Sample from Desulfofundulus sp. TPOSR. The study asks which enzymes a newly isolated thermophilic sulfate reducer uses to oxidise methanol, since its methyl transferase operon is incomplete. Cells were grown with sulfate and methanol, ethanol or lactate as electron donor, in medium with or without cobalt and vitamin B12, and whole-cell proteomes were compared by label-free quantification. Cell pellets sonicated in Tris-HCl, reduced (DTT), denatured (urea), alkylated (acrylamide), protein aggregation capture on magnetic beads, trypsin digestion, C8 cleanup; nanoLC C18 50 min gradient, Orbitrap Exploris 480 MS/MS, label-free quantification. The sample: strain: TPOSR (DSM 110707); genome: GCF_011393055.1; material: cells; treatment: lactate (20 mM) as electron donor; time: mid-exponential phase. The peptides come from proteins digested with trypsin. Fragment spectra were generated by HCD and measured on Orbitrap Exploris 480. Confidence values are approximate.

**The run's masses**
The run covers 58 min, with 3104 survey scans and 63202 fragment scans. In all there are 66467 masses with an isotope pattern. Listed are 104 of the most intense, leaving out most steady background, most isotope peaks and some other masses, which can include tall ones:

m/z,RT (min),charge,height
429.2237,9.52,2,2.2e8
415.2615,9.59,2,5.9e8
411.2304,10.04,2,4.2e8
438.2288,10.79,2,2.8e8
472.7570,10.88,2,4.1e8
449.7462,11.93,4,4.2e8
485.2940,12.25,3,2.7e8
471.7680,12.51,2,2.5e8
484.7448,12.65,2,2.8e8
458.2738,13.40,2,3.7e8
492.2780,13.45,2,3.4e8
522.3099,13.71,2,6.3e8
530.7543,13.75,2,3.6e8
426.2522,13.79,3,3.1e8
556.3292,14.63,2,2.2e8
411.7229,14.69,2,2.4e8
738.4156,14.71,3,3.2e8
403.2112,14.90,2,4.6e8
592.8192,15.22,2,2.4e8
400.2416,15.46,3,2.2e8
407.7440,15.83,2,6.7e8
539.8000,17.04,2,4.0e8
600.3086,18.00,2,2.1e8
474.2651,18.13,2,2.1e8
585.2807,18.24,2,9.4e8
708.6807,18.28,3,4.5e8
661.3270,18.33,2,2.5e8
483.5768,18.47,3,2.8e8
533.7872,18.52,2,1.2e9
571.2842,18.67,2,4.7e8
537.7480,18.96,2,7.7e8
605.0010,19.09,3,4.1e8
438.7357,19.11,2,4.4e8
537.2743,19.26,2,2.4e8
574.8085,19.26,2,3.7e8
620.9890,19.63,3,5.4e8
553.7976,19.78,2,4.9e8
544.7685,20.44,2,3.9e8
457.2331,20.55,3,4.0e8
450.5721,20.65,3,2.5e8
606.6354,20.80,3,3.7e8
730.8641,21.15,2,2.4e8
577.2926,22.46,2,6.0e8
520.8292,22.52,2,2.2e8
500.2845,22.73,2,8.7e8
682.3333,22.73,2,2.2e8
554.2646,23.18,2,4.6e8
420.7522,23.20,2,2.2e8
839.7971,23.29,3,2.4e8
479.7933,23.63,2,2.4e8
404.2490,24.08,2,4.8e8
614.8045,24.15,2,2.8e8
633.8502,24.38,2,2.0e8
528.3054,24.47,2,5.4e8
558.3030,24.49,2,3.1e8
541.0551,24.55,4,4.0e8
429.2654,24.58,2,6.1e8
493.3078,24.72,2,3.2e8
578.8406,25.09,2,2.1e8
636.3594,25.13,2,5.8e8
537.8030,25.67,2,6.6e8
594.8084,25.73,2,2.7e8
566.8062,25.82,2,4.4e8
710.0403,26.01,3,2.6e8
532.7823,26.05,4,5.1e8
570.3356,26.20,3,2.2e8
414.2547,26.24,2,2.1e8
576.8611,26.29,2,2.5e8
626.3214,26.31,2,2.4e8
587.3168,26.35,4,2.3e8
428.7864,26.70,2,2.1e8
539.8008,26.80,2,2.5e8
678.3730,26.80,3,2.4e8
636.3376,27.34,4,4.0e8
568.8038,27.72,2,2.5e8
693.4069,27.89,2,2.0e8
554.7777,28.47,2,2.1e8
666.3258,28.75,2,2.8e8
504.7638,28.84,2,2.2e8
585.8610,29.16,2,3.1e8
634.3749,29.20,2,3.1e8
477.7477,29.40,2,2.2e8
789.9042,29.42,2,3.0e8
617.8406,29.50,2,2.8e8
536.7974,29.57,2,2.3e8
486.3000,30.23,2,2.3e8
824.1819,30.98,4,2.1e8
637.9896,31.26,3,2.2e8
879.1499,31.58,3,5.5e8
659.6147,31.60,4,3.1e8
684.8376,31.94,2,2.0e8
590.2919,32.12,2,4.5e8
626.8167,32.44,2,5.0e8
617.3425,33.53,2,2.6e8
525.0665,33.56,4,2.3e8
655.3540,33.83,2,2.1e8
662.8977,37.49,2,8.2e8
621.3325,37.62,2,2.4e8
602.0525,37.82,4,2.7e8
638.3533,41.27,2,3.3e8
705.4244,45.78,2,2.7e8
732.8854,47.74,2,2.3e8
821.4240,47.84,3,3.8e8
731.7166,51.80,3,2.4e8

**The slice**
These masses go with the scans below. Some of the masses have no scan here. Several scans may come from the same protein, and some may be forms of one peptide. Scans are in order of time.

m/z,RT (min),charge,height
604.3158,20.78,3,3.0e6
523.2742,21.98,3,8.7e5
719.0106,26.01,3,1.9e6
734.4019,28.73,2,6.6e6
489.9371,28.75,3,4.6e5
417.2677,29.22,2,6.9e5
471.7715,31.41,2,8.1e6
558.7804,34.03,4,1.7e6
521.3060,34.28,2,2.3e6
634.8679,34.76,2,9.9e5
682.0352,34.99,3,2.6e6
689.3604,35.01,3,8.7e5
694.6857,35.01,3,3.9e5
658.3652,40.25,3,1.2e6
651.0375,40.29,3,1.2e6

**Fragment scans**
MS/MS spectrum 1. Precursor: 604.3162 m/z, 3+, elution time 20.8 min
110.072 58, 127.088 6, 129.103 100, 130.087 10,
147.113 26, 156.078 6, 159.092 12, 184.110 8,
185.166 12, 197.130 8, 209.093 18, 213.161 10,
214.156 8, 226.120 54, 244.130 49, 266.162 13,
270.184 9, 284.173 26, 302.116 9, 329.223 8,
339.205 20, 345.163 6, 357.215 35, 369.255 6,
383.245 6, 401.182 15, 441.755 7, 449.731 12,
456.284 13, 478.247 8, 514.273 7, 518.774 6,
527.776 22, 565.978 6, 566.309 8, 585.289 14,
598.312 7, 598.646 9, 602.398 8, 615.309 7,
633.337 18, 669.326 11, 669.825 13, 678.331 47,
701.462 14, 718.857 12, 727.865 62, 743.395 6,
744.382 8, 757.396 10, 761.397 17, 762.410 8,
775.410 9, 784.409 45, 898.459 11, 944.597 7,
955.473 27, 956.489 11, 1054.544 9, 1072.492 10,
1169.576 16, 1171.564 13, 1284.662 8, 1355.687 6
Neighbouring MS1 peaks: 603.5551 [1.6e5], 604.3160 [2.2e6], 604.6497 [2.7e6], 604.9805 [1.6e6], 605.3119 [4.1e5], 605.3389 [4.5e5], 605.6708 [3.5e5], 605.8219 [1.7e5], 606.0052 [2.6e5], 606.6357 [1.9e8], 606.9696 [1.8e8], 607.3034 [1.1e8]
Ions assigned: 147.113 is y(1) +K; 284.173 is y(2) +H; 383.245 is y(3) +V; 633.337 is y(5) +SY; 761.397 is y(6) +Q; 898.459 is y(7) +H; 449.731 is y(7)^2+; 955.473 is y(8) +G; 478.247 is y(8)^2+; 1054.544 is y(9) +V; 527.776 is y(9)^2+; 1169.576 is y(10) +D; 585.289 is y(10)^2+; 678.331 is y(11)^2+ +W; 727.865 is y(12)^2+ +V; 784.409 is y(13)^2+ +I; 244.130 is b(2) +DK; 357.215 is b(3) +I; 456.284 is b(4) +V; 757.396 is b(6) +WD; 129.103 is y(1)-18; 130.087 is y(1)-17; 266.162 is y(2)-18; 743.395 is y(6)-18; 518.774 is y(9)-18^2+; 669.326 is y(11)-18^2+; 669.825 is y(11)-17^2+; 718.857 is y(12)-18^2+; 775.410 is y(13)-18^2+; 226.120 is b(2)-18; 339.205 is b(3)-18; 329.223 is a(3); 598.312 is precursor-18^3+; 598.646 is precursor-17^3+; 185.166 is int(IV-28); 213.161 is int(IV); 302.116 is int(WD); 401.182 is int(VWD); 110.072 is immonium H; 159.092 is immonium W
Peptide candidates: {"DKIVWDVGHQSYVHK": "99%"}
Protein: 1-deoxy-D-xylulose-5-phosphate synthase (dxs, A0A1M6I6A2, Desulfofundulus thermosubterraneus)

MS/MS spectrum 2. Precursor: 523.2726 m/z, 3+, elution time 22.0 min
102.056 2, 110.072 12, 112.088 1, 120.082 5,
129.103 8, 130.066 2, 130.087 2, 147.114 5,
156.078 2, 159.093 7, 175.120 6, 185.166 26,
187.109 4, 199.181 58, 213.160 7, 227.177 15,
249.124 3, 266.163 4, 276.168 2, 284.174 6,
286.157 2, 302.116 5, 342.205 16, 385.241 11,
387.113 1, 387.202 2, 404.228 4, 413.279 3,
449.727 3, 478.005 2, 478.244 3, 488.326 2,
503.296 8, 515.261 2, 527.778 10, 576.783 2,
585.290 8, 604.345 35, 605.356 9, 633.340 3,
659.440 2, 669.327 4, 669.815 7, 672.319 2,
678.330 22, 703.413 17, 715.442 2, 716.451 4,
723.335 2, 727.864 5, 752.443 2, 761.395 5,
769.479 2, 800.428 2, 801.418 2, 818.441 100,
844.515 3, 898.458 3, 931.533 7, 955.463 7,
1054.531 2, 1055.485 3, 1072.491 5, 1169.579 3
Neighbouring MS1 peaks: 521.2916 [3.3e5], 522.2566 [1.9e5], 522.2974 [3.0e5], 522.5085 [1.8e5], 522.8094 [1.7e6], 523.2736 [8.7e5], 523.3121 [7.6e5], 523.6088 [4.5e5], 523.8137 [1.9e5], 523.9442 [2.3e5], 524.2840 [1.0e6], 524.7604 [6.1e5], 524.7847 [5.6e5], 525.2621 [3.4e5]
Against scan 1, the neutral mass is about 243.13 Da lighter. Recurring here: that scan's y(8), y(8)^2+, y(9), y(9)^2+, y(10), y(10)^2+, y(11)^2+ and y(12)^2+. Shifted by that mass: that scan's b(4) to 213.160 (b(2) here).
Ions assigned: 147.114 is y(1) +K; 284.174 is y(2) +H; 633.340 is y(5) +SYV; 761.395 is y(6) +Q; 898.458 is y(7) +H; 449.727 is y(7)^2+; 955.463 is y(8) +G; 478.244 is y(8)^2+; 1054.531 is y(9) +V; 527.778 is y(9)^2+; 1169.579 is y(10) +D; 585.290 is y(10)^2+; 678.330 is y(11)^2+ +W; 727.864 is y(12)^2+ +V; 213.160 is b(2) +IV; 129.103 is y(1)-18; 130.087 is y(1)-17; 266.163 is y(2)-18; 576.783 is y(10)-17^2+; 669.327 is y(11)-18^2+; 669.815 is y(11)-17^2+; 185.166 is a(2); 110.072 is immonium H; 159.093 is immonium W
Peptide candidates: {"IVWDVGHQSYVHK": "99%"}
Protein: 1-deoxy-D-xylulose-5-phosphate synthase (dxs, A0A1M6I6A2, Desulfofundulus thermosubterraneus)
Likely also present: LIDVTVQTR/2 at m/z 522.81, with 175.120 is y(1); 227.177 is b(2); 276.168 is y(2); 342.205 is b(3); 404.228 is y(3); 503.296 is y(4); 604.345 is y(5); 703.413 is y(6); 818.441 is y(7)

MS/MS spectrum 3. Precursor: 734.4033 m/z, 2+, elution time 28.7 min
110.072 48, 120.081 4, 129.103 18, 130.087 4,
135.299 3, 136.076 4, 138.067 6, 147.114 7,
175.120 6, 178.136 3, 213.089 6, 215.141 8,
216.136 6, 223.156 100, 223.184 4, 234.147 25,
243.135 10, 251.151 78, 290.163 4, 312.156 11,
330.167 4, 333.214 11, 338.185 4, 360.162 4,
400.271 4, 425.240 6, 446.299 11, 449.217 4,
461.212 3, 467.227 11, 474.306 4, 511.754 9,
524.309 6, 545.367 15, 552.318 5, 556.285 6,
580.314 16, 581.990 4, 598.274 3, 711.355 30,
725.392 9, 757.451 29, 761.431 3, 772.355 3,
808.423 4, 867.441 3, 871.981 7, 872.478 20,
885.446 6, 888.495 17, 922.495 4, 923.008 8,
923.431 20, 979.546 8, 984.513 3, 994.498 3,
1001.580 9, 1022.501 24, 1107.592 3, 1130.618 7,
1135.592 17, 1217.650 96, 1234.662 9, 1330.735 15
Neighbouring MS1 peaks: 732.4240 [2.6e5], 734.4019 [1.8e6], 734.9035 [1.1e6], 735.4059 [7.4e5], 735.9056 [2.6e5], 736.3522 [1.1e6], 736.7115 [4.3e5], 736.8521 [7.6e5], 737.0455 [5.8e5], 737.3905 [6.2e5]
Ions assigned: 147.114 is y(1) +K; 234.147 is y(2) +S; 333.214 is y(3) +V; 446.299 is y(4) +L; 545.367 is y(5) +V; 757.451 is y(7) +PD; 888.495 is y(8) +M; 1001.580 is y(9) +I; 1130.618 is y(10) +E; 1217.650 is y(11) +S; 1330.735 is y(12) +I; 251.151 is b(2) +HI; 338.185 is b(3) +S; 467.227 is b(4) +E; 580.314 is b(5) +I; 711.355 is b(6) +M; 923.431 is b(8) +PD; 1022.501 is b(9) +V; 511.754 is b(9)^2+; 1135.592 is b(10) +L; 1234.662 is b(11) +V; 129.103 is y(1)-18; 130.087 is y(1)-17; 216.136 is y(2)-18; 449.217 is b(4)-18; 223.156 is a(2); 552.318 is a(5); 1107.592 is a(10); 725.392 is precursor-18^2+; 213.089 is int(PD); 215.141 is int(EI-28); 243.135 is int(EI); 312.156 is int(PDV); 330.167 is int(ISE); 425.240 is int(PDVL); 461.212 is int(SEIM); 524.309 is int(PDVLV); 110.072 is immonium H
Peptide candidates: {"HISEIMPDVLVSK": "99%"}
Protein: Flavorubredoxin (SAMN02745219_01640, A0A1M6G5M6, Desulfofundulus thermosubterraneus)

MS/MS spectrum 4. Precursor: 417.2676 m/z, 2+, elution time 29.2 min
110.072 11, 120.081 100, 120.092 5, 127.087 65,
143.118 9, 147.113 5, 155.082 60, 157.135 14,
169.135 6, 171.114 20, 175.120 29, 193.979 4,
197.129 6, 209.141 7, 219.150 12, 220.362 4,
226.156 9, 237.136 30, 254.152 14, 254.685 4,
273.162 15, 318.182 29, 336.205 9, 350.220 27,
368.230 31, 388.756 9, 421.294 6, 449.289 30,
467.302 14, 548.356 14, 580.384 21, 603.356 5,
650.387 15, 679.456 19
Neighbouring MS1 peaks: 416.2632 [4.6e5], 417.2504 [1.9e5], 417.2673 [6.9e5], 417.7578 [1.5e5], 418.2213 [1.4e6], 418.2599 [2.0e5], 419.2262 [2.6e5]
Ions assigned: 368.230 is y(3) +HVL; 467.302 is y(4) +V; 580.384 is y(5) +L; 679.456 is y(6) +V; 388.756 is y(7)^2+ +P; 155.082 is b(2) +GP; 254.152 is b(3) +V; 603.356 is b(6) +LVH; 350.220 is y(3)-18; 449.289 is y(4)-18; 127.087 is a(2); 226.156 is a(3); 336.205 is int(VHV); 110.072 is immonium H
Peptide candidates: {"GPVLVHVL": "99%"}
Protein: 1-deoxy-D-xylulose-5-phosphate synthase (dxs, A0A1M6I6A2, Desulfofundulus thermosubterraneus)

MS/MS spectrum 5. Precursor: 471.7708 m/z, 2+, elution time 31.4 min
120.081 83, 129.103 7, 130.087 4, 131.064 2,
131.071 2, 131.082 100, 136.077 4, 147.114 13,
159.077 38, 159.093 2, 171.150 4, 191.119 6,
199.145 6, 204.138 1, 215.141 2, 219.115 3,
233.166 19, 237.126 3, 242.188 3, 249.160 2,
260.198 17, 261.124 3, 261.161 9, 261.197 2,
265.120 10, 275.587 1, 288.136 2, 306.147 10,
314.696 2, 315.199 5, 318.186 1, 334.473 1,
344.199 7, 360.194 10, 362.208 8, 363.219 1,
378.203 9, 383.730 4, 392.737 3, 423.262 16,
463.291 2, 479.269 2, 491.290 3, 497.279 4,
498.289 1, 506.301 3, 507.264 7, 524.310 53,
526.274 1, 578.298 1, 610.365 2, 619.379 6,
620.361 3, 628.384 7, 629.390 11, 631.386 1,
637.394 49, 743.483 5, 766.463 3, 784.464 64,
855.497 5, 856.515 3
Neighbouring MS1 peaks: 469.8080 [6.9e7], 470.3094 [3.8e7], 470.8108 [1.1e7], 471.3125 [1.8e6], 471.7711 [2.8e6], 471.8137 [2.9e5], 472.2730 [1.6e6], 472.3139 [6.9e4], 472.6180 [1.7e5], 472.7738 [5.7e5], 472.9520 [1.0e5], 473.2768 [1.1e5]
Ions assigned: 147.114 is y(1) +K; 260.198 is y(2) +L; 423.262 is y(3) +Y; 524.310 is y(4) +T; 637.394 is y(5) +L; 784.464 is y(6) +F; 392.737 is y(6)^2+; 855.497 is y(7) +A; 159.077 is b(2) +SA; 306.147 is b(3) +F; 129.103 is y(1)-18; 130.087 is y(1)-17; 242.188 is y(2)-18; 506.301 is y(4)-18; 619.379 is y(5)-18; 383.730 is y(6)-18^2+; 288.136 is b(3)-18; 131.082 is a(2); 191.119 is int(AF-28); 215.141 is int(LT); 219.115 is int(AF); 233.166 is int(FL-28); 237.126 is int(TY-28); 261.161 is int(FL); 265.120 is int(TY); 344.199 is int(FLT-18); 360.194 is int(LTY-18); 362.208 is int(FLT); 378.203 is int(LTY); 491.290 is int(LTYL); 120.081 is immonium F; 136.077 is immonium Y
Peptide candidates: {"SAFLTYLK": "99%"}
Protein: Flavorubredoxin (SAMN02745219_01640, A0A1M6G5M6, Desulfofundulus thermosubterraneus)

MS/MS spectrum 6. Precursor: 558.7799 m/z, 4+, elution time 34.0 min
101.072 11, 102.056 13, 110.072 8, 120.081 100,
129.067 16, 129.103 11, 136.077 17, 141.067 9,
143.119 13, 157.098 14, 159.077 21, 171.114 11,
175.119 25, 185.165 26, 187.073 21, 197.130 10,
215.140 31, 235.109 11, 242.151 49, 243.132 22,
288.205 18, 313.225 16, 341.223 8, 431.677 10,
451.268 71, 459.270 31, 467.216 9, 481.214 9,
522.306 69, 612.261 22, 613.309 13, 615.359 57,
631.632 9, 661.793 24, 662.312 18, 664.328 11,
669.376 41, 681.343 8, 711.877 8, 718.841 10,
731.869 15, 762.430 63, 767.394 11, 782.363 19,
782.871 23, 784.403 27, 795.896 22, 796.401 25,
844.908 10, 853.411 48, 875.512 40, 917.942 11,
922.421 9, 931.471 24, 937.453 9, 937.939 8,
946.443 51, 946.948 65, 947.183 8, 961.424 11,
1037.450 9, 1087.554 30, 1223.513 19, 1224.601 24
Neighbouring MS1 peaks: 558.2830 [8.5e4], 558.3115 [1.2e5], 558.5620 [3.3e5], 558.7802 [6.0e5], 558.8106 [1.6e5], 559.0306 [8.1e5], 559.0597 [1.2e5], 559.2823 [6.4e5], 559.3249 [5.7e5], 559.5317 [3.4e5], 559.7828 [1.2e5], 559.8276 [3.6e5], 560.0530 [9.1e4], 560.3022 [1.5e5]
Ions assigned: 175.119 is y(1) +R; 288.205 is y(2) +L; 451.268 is y(3) +Y; 522.306 is y(4) +A; 669.376 is y(5) +F; 784.403 is y(6) +D; 931.471 is y(7) +F; 1087.554 is y(9) +GV; 681.343 is y(11)^2+ +HH; 731.869 is y(12)^2+ +T; 767.394 is y(13)^2+ +A; 795.896 is y(14)^2+ +G; 853.411 is y(15)^2+ +D; 917.942 is y(16)^2+ +E; 946.443 is y(17)^2+ +G; 664.328 is y(18)^3+ +V; 129.067 is b(2) +AG; 242.151 is b(3) +L; 341.223 is b(4) +V; 782.363 is b(16)^2+; 844.908 is y(15)-17^2+; 937.453 is y(17)-18^2+; 937.939 is y(17)-17^2+; 101.072 is a(2); 313.225 is a(4); 129.103 is int(VG-28); 143.119 is int(GL-28); 157.098 is int(VG); 159.077 is int(GE-28); 171.114 is int(GL); 187.073 is int(GE); 235.109 is int(AY); 481.214 is int(FDFA); 102.056 is immonium E; 110.072 is immonium H; 120.081 is immonium F; 136.077 is immonium Y; 782.871 is b(16)^2+ iso1; 796.401 is y(14)^2+ iso1; 946.948 is y(17)^2+ iso1
Peptide candidates: {"AGLVGEDGATHHGVFDFAYLR": "99%"}
Protein: 1-deoxy-D-xylulose-5-phosphate synthase (dxs, A0A1M6I6A2, Desulfofundulus thermosubterraneus)

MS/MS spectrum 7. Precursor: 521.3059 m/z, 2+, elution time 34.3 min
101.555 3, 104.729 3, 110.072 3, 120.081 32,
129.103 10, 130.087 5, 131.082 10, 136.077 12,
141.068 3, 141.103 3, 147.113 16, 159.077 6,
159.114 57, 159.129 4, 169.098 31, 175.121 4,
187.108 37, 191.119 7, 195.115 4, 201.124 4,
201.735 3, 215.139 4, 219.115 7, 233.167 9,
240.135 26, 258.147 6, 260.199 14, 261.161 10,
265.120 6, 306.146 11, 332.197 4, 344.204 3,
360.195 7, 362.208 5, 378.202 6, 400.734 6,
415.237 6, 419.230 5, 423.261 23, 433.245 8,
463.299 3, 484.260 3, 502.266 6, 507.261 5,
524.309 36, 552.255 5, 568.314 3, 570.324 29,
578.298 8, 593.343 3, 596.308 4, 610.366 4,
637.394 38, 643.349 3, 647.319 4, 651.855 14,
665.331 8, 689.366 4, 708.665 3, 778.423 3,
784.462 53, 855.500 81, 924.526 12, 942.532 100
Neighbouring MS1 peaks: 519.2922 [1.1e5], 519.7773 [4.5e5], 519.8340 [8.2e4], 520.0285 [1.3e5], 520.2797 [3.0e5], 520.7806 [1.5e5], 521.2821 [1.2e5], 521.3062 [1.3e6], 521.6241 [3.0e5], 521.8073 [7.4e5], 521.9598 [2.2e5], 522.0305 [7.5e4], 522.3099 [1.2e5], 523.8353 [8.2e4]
Relative to scan 5, this peptide measures about 99.07 Da heavier. Shared peaks include that scan's y(1), y(2), y(3), y(4), y(5), y(6) and y(7). Moved by the same mass: that scan's b(2) to 258.147 (b(3) here).
Ions assigned: 147.113 is y(1) +K; 260.199 is y(2) +L; 423.261 is y(3) +Y; 524.309 is y(4) +T; 637.394 is y(5) +L; 784.462 is y(6) +F; 855.500 is y(7) +A; 942.532 is y(8) +S; 187.108 is b(2) +VS; 258.147 is b(3) +A; 129.103 is y(1)-18; 130.087 is y(1)-17; 924.526 is y(8)-18; 169.098 is b(2)-18; 240.135 is b(3)-18; 159.114 is a(2); 131.082 is int(SA-28); 141.068 is int(SA-18); 159.077 is int(SA); 191.119 is int(AF-28); 215.139 is int(LT); 219.115 is int(AF); 233.167 is int(FL-28); 261.161 is int(FL); 265.120 is int(TY); 306.146 is int(SAF); 332.197 is int(AFL); 360.195 is int(LTY-18); 362.208 is int(FLT); 378.202 is int(LTY); 419.230 is int(SAFL); 433.245 is int(AFLT); 120.081 is immonium F; 136.077 is immonium Y
Peptide candidates: {"VSAFLTYLK": "99%"}
Protein: Flavorubredoxin (SAMN02745219_01640, A0A1M6G5M6, Desulfofundulus thermosubterraneus)

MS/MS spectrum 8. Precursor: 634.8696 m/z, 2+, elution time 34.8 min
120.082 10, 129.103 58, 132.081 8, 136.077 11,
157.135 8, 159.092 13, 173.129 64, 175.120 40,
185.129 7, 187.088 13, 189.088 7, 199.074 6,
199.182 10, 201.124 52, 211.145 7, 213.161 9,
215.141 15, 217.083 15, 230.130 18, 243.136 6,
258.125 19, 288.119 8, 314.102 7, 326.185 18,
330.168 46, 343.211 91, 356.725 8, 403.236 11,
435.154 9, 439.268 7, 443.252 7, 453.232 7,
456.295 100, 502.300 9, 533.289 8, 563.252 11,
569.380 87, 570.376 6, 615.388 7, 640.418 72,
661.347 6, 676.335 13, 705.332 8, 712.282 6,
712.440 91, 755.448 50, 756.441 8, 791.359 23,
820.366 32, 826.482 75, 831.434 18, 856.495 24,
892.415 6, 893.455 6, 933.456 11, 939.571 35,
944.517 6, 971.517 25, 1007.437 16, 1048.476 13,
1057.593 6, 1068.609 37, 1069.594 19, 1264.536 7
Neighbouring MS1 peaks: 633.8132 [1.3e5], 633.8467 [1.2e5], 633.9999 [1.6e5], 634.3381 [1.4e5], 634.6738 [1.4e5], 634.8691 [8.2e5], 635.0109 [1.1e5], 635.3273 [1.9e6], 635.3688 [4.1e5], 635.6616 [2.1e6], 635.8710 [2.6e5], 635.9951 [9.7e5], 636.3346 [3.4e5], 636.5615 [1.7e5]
Ions assigned: 175.120 is y(1) +R; 403.236 is y(3) +LD; 502.300 is y(4) +V; 615.388 is y(5) +L; 712.440 is y(6) +P; 356.725 is y(6)^2+; 826.482 is y(7) +N; 939.571 is y(8) +I; 1068.609 is y(9) +E; 201.124 is b(2) +SL; 330.168 is b(3) +E; 443.252 is b(4) +I; 173.129 is a(2)
Peptide candidates: {"SLEINPLVLDR": "99%"}
Protein: Succinyl-CoA synthetase subunit beta (GFC01_12890, A0A6N7ISM7, Desulfofundulus thermobenzoicus)
Likely also present: AWKFGDDIDTDAIIPAR/3 at m/z 635.33, with 258.125 is b(2); 343.211 is y(3); 456.295 is y(4); 533.289 is b(4); 569.380 is y(5); 640.418 is y(6); 755.448 is y(7); 820.366 is b(7); 856.495 is y(8); 933.456 is b(8); 971.517 is y(9); 1048.476 is b(9)

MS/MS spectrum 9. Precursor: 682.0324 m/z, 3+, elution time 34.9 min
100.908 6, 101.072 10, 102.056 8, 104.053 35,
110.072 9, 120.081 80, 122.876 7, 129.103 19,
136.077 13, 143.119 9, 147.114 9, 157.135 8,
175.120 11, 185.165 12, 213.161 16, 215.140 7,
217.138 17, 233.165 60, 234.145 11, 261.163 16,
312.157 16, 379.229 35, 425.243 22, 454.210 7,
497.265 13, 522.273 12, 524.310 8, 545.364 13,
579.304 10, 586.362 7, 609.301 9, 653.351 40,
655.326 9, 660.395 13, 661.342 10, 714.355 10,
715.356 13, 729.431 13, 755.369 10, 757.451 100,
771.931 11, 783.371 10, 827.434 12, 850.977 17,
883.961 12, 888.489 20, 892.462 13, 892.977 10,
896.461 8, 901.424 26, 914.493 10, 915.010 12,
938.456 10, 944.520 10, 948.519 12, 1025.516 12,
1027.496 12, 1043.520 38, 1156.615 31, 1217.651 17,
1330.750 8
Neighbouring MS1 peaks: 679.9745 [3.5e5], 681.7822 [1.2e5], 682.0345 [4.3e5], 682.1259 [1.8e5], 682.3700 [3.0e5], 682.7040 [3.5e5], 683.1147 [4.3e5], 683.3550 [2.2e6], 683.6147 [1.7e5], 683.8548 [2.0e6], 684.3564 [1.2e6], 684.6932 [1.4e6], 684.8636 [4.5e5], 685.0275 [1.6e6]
Compared with scan 3, this peptide measures about 576.28 Da heavier. Recurring here: scan 3's y(1), y(2), y(5), y(7), y(8), y(11) and y(12). Shifted by that mass: scan 3's b(2) to 827.434 (b(7) here), b(4) to 1043.520 (b(9) here), b(5) to 1156.615 (b(10) here).
Ions assigned: 147.114 is y(1) +K; 234.145 is y(2) +S; 545.364 is y(5) +VLV; 660.395 is y(6) +D; 757.451 is y(7) +P; 379.229 is y(7)^2+; 888.489 is y(8) +M; 1217.651 is y(11) +SEI; 1330.750 is y(12) +I; 892.462 is y(16)^2+; 261.163 is b(2) +FL; 714.355 is b(6); 827.434 is b(7) +I; 1043.520 is b(9) +SE; 1156.615 is b(10) +I; 129.103 is y(1)-18; 215.140 is y(4)-17^2+; 883.961 is y(16)-17^2+; 896.461 is b(8)-18; 1025.516 is b(9)-18; 233.165 is a(2); 185.165 is int(VL-28); 213.161 is int(VL); 312.157 is int(PDV); 425.243 is int(PDVL); 454.210 is int(QTSH); 524.310 is int(PDVLV); 101.072 is immonium Q; 102.056 is immonium E; 104.053 is immonium M; 110.072 is immonium H; 120.081 is immonium F
Peptide candidates: {"FLQTSHISEIMPDVLVSK": "99%"}
Protein: Flavorubredoxin (SAMN02745219_01640, A0A1M6G5M6, Desulfofundulus thermosubterraneus)

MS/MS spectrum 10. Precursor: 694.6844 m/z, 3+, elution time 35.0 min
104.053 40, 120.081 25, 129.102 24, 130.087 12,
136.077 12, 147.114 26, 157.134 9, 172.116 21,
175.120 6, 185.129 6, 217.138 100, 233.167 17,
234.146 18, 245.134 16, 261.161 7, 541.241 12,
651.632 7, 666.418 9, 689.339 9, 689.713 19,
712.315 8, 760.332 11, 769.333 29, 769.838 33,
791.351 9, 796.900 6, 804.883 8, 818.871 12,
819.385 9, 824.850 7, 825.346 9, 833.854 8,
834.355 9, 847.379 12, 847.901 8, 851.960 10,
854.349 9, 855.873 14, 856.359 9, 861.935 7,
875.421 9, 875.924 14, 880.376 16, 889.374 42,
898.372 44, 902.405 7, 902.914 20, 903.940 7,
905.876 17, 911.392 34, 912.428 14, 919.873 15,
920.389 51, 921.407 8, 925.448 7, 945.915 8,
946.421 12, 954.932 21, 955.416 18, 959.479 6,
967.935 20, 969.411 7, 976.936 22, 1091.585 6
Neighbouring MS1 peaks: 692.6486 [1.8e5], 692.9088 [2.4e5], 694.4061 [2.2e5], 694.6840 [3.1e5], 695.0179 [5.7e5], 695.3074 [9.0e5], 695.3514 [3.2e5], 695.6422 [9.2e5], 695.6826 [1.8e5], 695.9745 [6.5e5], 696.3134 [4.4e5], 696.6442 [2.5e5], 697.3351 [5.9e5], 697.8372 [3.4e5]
Ions assigned: 147.114 is y(1) +K; 234.146 is y(2) +S; 796.900 is y(14)^2+; 261.161 is b(2) +FL; 541.241 is b(9)^2+; 769.333 is b(13)^2+; 818.871 is b(14)^2+ +V; 875.421 is b(15)^2+ +L; 129.102 is y(1)-18; 130.087 is y(1)-17; 902.914 is y(16)-17^2+; 959.479 is y(17)-17^2+; 760.332 is b(13)-18^2+; 233.167 is a(2); 104.053 is immonium M; 120.081 is immonium F; 769.838 is b(13)^2+ iso1; 875.924 is b(15)^2+ iso1
Peptide candidates: {"FLQTSHISEIMPDVLVSK, carrying a calcium ion in place of two protons (+37.947 Da) at an undetermined site": "40%"}
Protein: Flavorubredoxin (SAMN02745219_01640, A0A1M6G5M6, Desulfofundulus thermosubterraneus), if the peptide is right

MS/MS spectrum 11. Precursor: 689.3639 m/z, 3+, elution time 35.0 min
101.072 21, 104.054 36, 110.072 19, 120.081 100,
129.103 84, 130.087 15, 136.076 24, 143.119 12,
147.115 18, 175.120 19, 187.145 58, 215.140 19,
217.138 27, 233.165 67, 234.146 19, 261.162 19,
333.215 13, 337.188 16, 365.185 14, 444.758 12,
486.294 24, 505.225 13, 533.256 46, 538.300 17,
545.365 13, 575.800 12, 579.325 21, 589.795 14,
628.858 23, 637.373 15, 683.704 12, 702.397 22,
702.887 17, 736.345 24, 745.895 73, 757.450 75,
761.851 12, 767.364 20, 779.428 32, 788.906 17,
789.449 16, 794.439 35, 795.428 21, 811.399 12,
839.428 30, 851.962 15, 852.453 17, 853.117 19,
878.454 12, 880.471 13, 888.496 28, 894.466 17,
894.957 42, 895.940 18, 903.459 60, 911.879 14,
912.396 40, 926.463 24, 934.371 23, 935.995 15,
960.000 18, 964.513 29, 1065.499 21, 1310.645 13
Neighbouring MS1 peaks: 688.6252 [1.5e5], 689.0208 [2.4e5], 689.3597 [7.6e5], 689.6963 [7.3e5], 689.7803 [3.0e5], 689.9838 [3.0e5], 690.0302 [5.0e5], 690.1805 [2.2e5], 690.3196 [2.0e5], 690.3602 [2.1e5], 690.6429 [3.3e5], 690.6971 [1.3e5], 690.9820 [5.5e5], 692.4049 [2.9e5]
Relative to scan 9, this peptide measures about 21.99 Da heavier. Recurring here: scan 9's b(2), y(1), y(2), y(5), y(7) and y(8). Moved by the same mass, divided by the ion's charge: scan 9's b(9) to 1065.499, y(16)^2+ to 903.459.
Ions assigned: 147.115 is y(1) +K; 234.146 is y(2) +S; 333.215 is y(3) +V; 545.365 is y(5) +VL; 757.450 is y(7) +PD; 888.496 is y(8) +M; 788.906 is y(14)^2+; 839.428 is y(15)^2+ +T; 903.459 is y(16)^2+ +Q; 960.000 is y(17)^2+ +L; 261.162 is b(2) +FL; 1065.499 is b(9); 533.256 is b(9)^2+; 589.795 is b(10)^2+ +I; 129.103 is y(1)-18; 130.087 is y(1)-17; 215.140 is y(4)-17^2+; 894.466 is y(16)-18^2+; 894.957 is y(16)-17^2+; 233.165 is a(2); 101.072 is immonium Q; 104.054 is immonium M; 110.072 is immonium H; 120.081 is immonium F
Peptide candidates: {"FLQTSHISEIMPDVLVSK and a sodium ion in place of a proton (+21.982 Da), position not fixed by the fragments": "90%"}
Protein: Flavorubredoxin (SAMN02745219_01640, A0A1M6G5M6, Desulfofundulus thermosubterraneus)

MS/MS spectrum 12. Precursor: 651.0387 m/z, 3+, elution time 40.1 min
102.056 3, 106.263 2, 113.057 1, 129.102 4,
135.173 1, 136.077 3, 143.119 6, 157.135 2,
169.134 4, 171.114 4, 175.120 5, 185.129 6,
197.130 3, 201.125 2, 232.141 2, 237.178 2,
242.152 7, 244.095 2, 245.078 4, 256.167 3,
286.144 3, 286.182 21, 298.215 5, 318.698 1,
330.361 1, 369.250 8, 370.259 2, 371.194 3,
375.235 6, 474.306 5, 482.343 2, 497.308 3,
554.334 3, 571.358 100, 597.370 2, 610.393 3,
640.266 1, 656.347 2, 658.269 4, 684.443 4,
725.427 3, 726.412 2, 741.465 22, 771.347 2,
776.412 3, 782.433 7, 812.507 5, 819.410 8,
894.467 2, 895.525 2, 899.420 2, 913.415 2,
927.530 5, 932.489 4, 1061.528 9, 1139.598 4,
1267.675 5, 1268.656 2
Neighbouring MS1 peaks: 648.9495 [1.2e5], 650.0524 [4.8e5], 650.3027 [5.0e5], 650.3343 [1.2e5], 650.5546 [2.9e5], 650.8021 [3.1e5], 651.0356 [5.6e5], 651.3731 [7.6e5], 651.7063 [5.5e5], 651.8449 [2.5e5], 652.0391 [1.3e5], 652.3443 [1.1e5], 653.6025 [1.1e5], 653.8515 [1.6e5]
Ions assigned: 175.120 is y(1) +R; 375.235 is y(3) +TV; 474.306 is y(4) +V; 571.358 is y(5) +P; 286.182 is y(5)^2+; 684.443 is y(6) +I; 741.465 is y(7) +G; 812.507 is y(8) +A; 927.530 is y(9) +D; 185.129 is b(2) +IA; 298.215 is b(3) +L; 369.250 is b(4) +A; 482.343 is b(5) +L; 610.393 is b(6) +Q; 725.427 is b(7) +D; 782.433 is b(8) +G; 895.525 is b(9) +L; 1139.598 is b(11) +ED; 1267.675 is b(13) +AG; 554.334 is y(5)-17; 157.135 is a(2); 143.119 is int(GL-28); 169.134 is int(PV-28); 171.114 is int(GL); 197.130 is int(PV); 201.125 is int(VT); 242.152 is int(LQ); 244.095 is int(QD); 245.078 is int(ED); 256.167 is int(ALA); 286.144 is int(DGL); 102.056 is immonium E
Peptide candidates: {"IALALQDGLEDAGIPVTVR": "99%"}
Protein: Flavorubredoxin (SAMN02745219_01640, A0A1M6G5M6, Desulfofundulus thermosubterraneus)

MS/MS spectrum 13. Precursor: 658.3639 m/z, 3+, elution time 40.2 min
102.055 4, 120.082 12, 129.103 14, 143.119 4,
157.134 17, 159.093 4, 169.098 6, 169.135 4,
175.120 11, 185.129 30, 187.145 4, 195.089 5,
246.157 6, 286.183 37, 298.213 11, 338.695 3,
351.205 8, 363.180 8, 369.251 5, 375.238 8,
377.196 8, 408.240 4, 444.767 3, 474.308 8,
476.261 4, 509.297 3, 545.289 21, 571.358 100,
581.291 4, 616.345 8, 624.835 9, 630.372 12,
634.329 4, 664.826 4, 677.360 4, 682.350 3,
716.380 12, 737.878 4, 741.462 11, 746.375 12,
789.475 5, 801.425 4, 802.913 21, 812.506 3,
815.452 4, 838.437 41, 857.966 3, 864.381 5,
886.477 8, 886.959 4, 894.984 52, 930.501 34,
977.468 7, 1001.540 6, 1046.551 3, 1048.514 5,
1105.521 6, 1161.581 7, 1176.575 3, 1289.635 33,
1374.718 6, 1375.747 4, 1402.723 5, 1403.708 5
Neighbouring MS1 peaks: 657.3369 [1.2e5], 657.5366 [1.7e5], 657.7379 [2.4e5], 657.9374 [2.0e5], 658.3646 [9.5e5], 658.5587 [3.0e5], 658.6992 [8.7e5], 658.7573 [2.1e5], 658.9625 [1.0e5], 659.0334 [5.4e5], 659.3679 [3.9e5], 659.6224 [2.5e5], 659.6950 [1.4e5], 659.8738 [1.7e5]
Relative to scan 12, this peptide measures about 21.98 Da heavier. Shared peaks include scan 12's b(4), y(1), y(3), y(4), y(5), y(5)^2+, y(7) and y(8). Shifted by that mass: scan 12's b(11) to 1161.581, b(13) to 1289.635.
Ions assigned: 175.120 is y(1) +R; 375.238 is y(3) +TV; 474.308 is y(4) +V; 571.358 is y(5) +P; 286.183 is y(5)^2+; 741.462 is y(7) +GI; 812.506 is y(8) +A; 624.835 is y(12)^2+; 682.350 is y(13)^2+ +D; 746.375 is y(14)^2+ +Q; 802.913 is y(15)^2+ +L; 838.437 is y(16)^2+ +A; 894.984 is y(17)^2+ +L; 930.501 is y(18)^2+ +A; 185.129 is b(2) +IA; 298.213 is b(3) +L; 369.251 is b(4) +A; 1046.551 is b(10); 1161.581 is b(11) +D; 1289.635 is b(13) +AG; 1402.723 is b(14) +I; 886.477 is y(17)-17^2+; 157.134 is a(2)
Peptide candidates: {"IALALQDGLEDAGIPVTVR plus a sodium ion in place of a proton (+21.982 Da), site not determined": "90%"}
Protein: Flavorubredoxin (SAMN02745219_01640, A0A1M6G5M6, Desulfofundulus thermosubterraneus)

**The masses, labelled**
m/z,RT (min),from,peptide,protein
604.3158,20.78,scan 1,DKIVWDVGHQSYVHK,dxs
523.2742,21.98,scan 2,IVWDVGHQSYVHK,dxs
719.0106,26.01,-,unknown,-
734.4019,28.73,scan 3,HISEIMPDVLVSK,Flavorubredoxin (A0A1M6G5M6)
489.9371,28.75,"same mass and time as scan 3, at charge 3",HISEIMPDVLVSK,Flavorubredoxin (A0A1M6G5M6)
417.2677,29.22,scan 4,GPVLVHVL,dxs
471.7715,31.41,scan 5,SAFLTYLK,Flavorubredoxin (A0A1M6G5M6)
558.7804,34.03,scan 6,AGLVGEDGATHHGVFDFAYLR,dxs
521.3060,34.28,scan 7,VSAFLTYLK,Flavorubredoxin (A0A1M6G5M6)
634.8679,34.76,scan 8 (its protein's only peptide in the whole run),SLEINPLVLDR,Succinyl-CoA synthetase subunit beta (A0A6N7ISM7) (rests on one peptide)
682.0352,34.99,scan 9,FLQTSHISEIMPDVLVSK,Flavorubredoxin (A0A1M6G5M6)
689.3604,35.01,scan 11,"FLQTSHISEIMPDVLVSK plus a sodium ion in place of a proton (+21.982 Da), site not determined",Flavorubredoxin (A0A1M6G5M6)
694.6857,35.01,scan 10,FLQTSHISEIMPDVLVSK with a calcium ion in place of two protons (+37.947 Da) (unlocalised) (only a guess),"Flavorubredoxin (A0A1M6G5M6), if the peptide is right"
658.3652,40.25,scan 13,"IALALQDGLEDAGIPVTVR, carrying a sodium ion in place of a proton (+21.982 Da) at an undetermined site",Flavorubredoxin (A0A1M6G5M6)
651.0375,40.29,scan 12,IALALQDGLEDAGIPVTVR,Flavorubredoxin (A0A1M6G5M6)

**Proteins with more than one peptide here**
- Scans 1, 2, 4 and 6: 4 peptides of 1-deoxy-D-xylulose-5-phosphate synthase (dxs, A0A1M6I6A2, Desulfofundulus thermosubterraneus). These scans cover residues 66-80, 272-279 and 419-439 of its 639 residues.
- Scans 3, 5, 7, 9, 11, 12 and 13: 5 peptides of Flavorubredoxin (SAMN02745219_01640, A0A1M6G5M6, Desulfofundulus thermosubterraneus). These scans cover residues 263-299 and 316-324 of its 390 residues. Scan 10 may belong here too.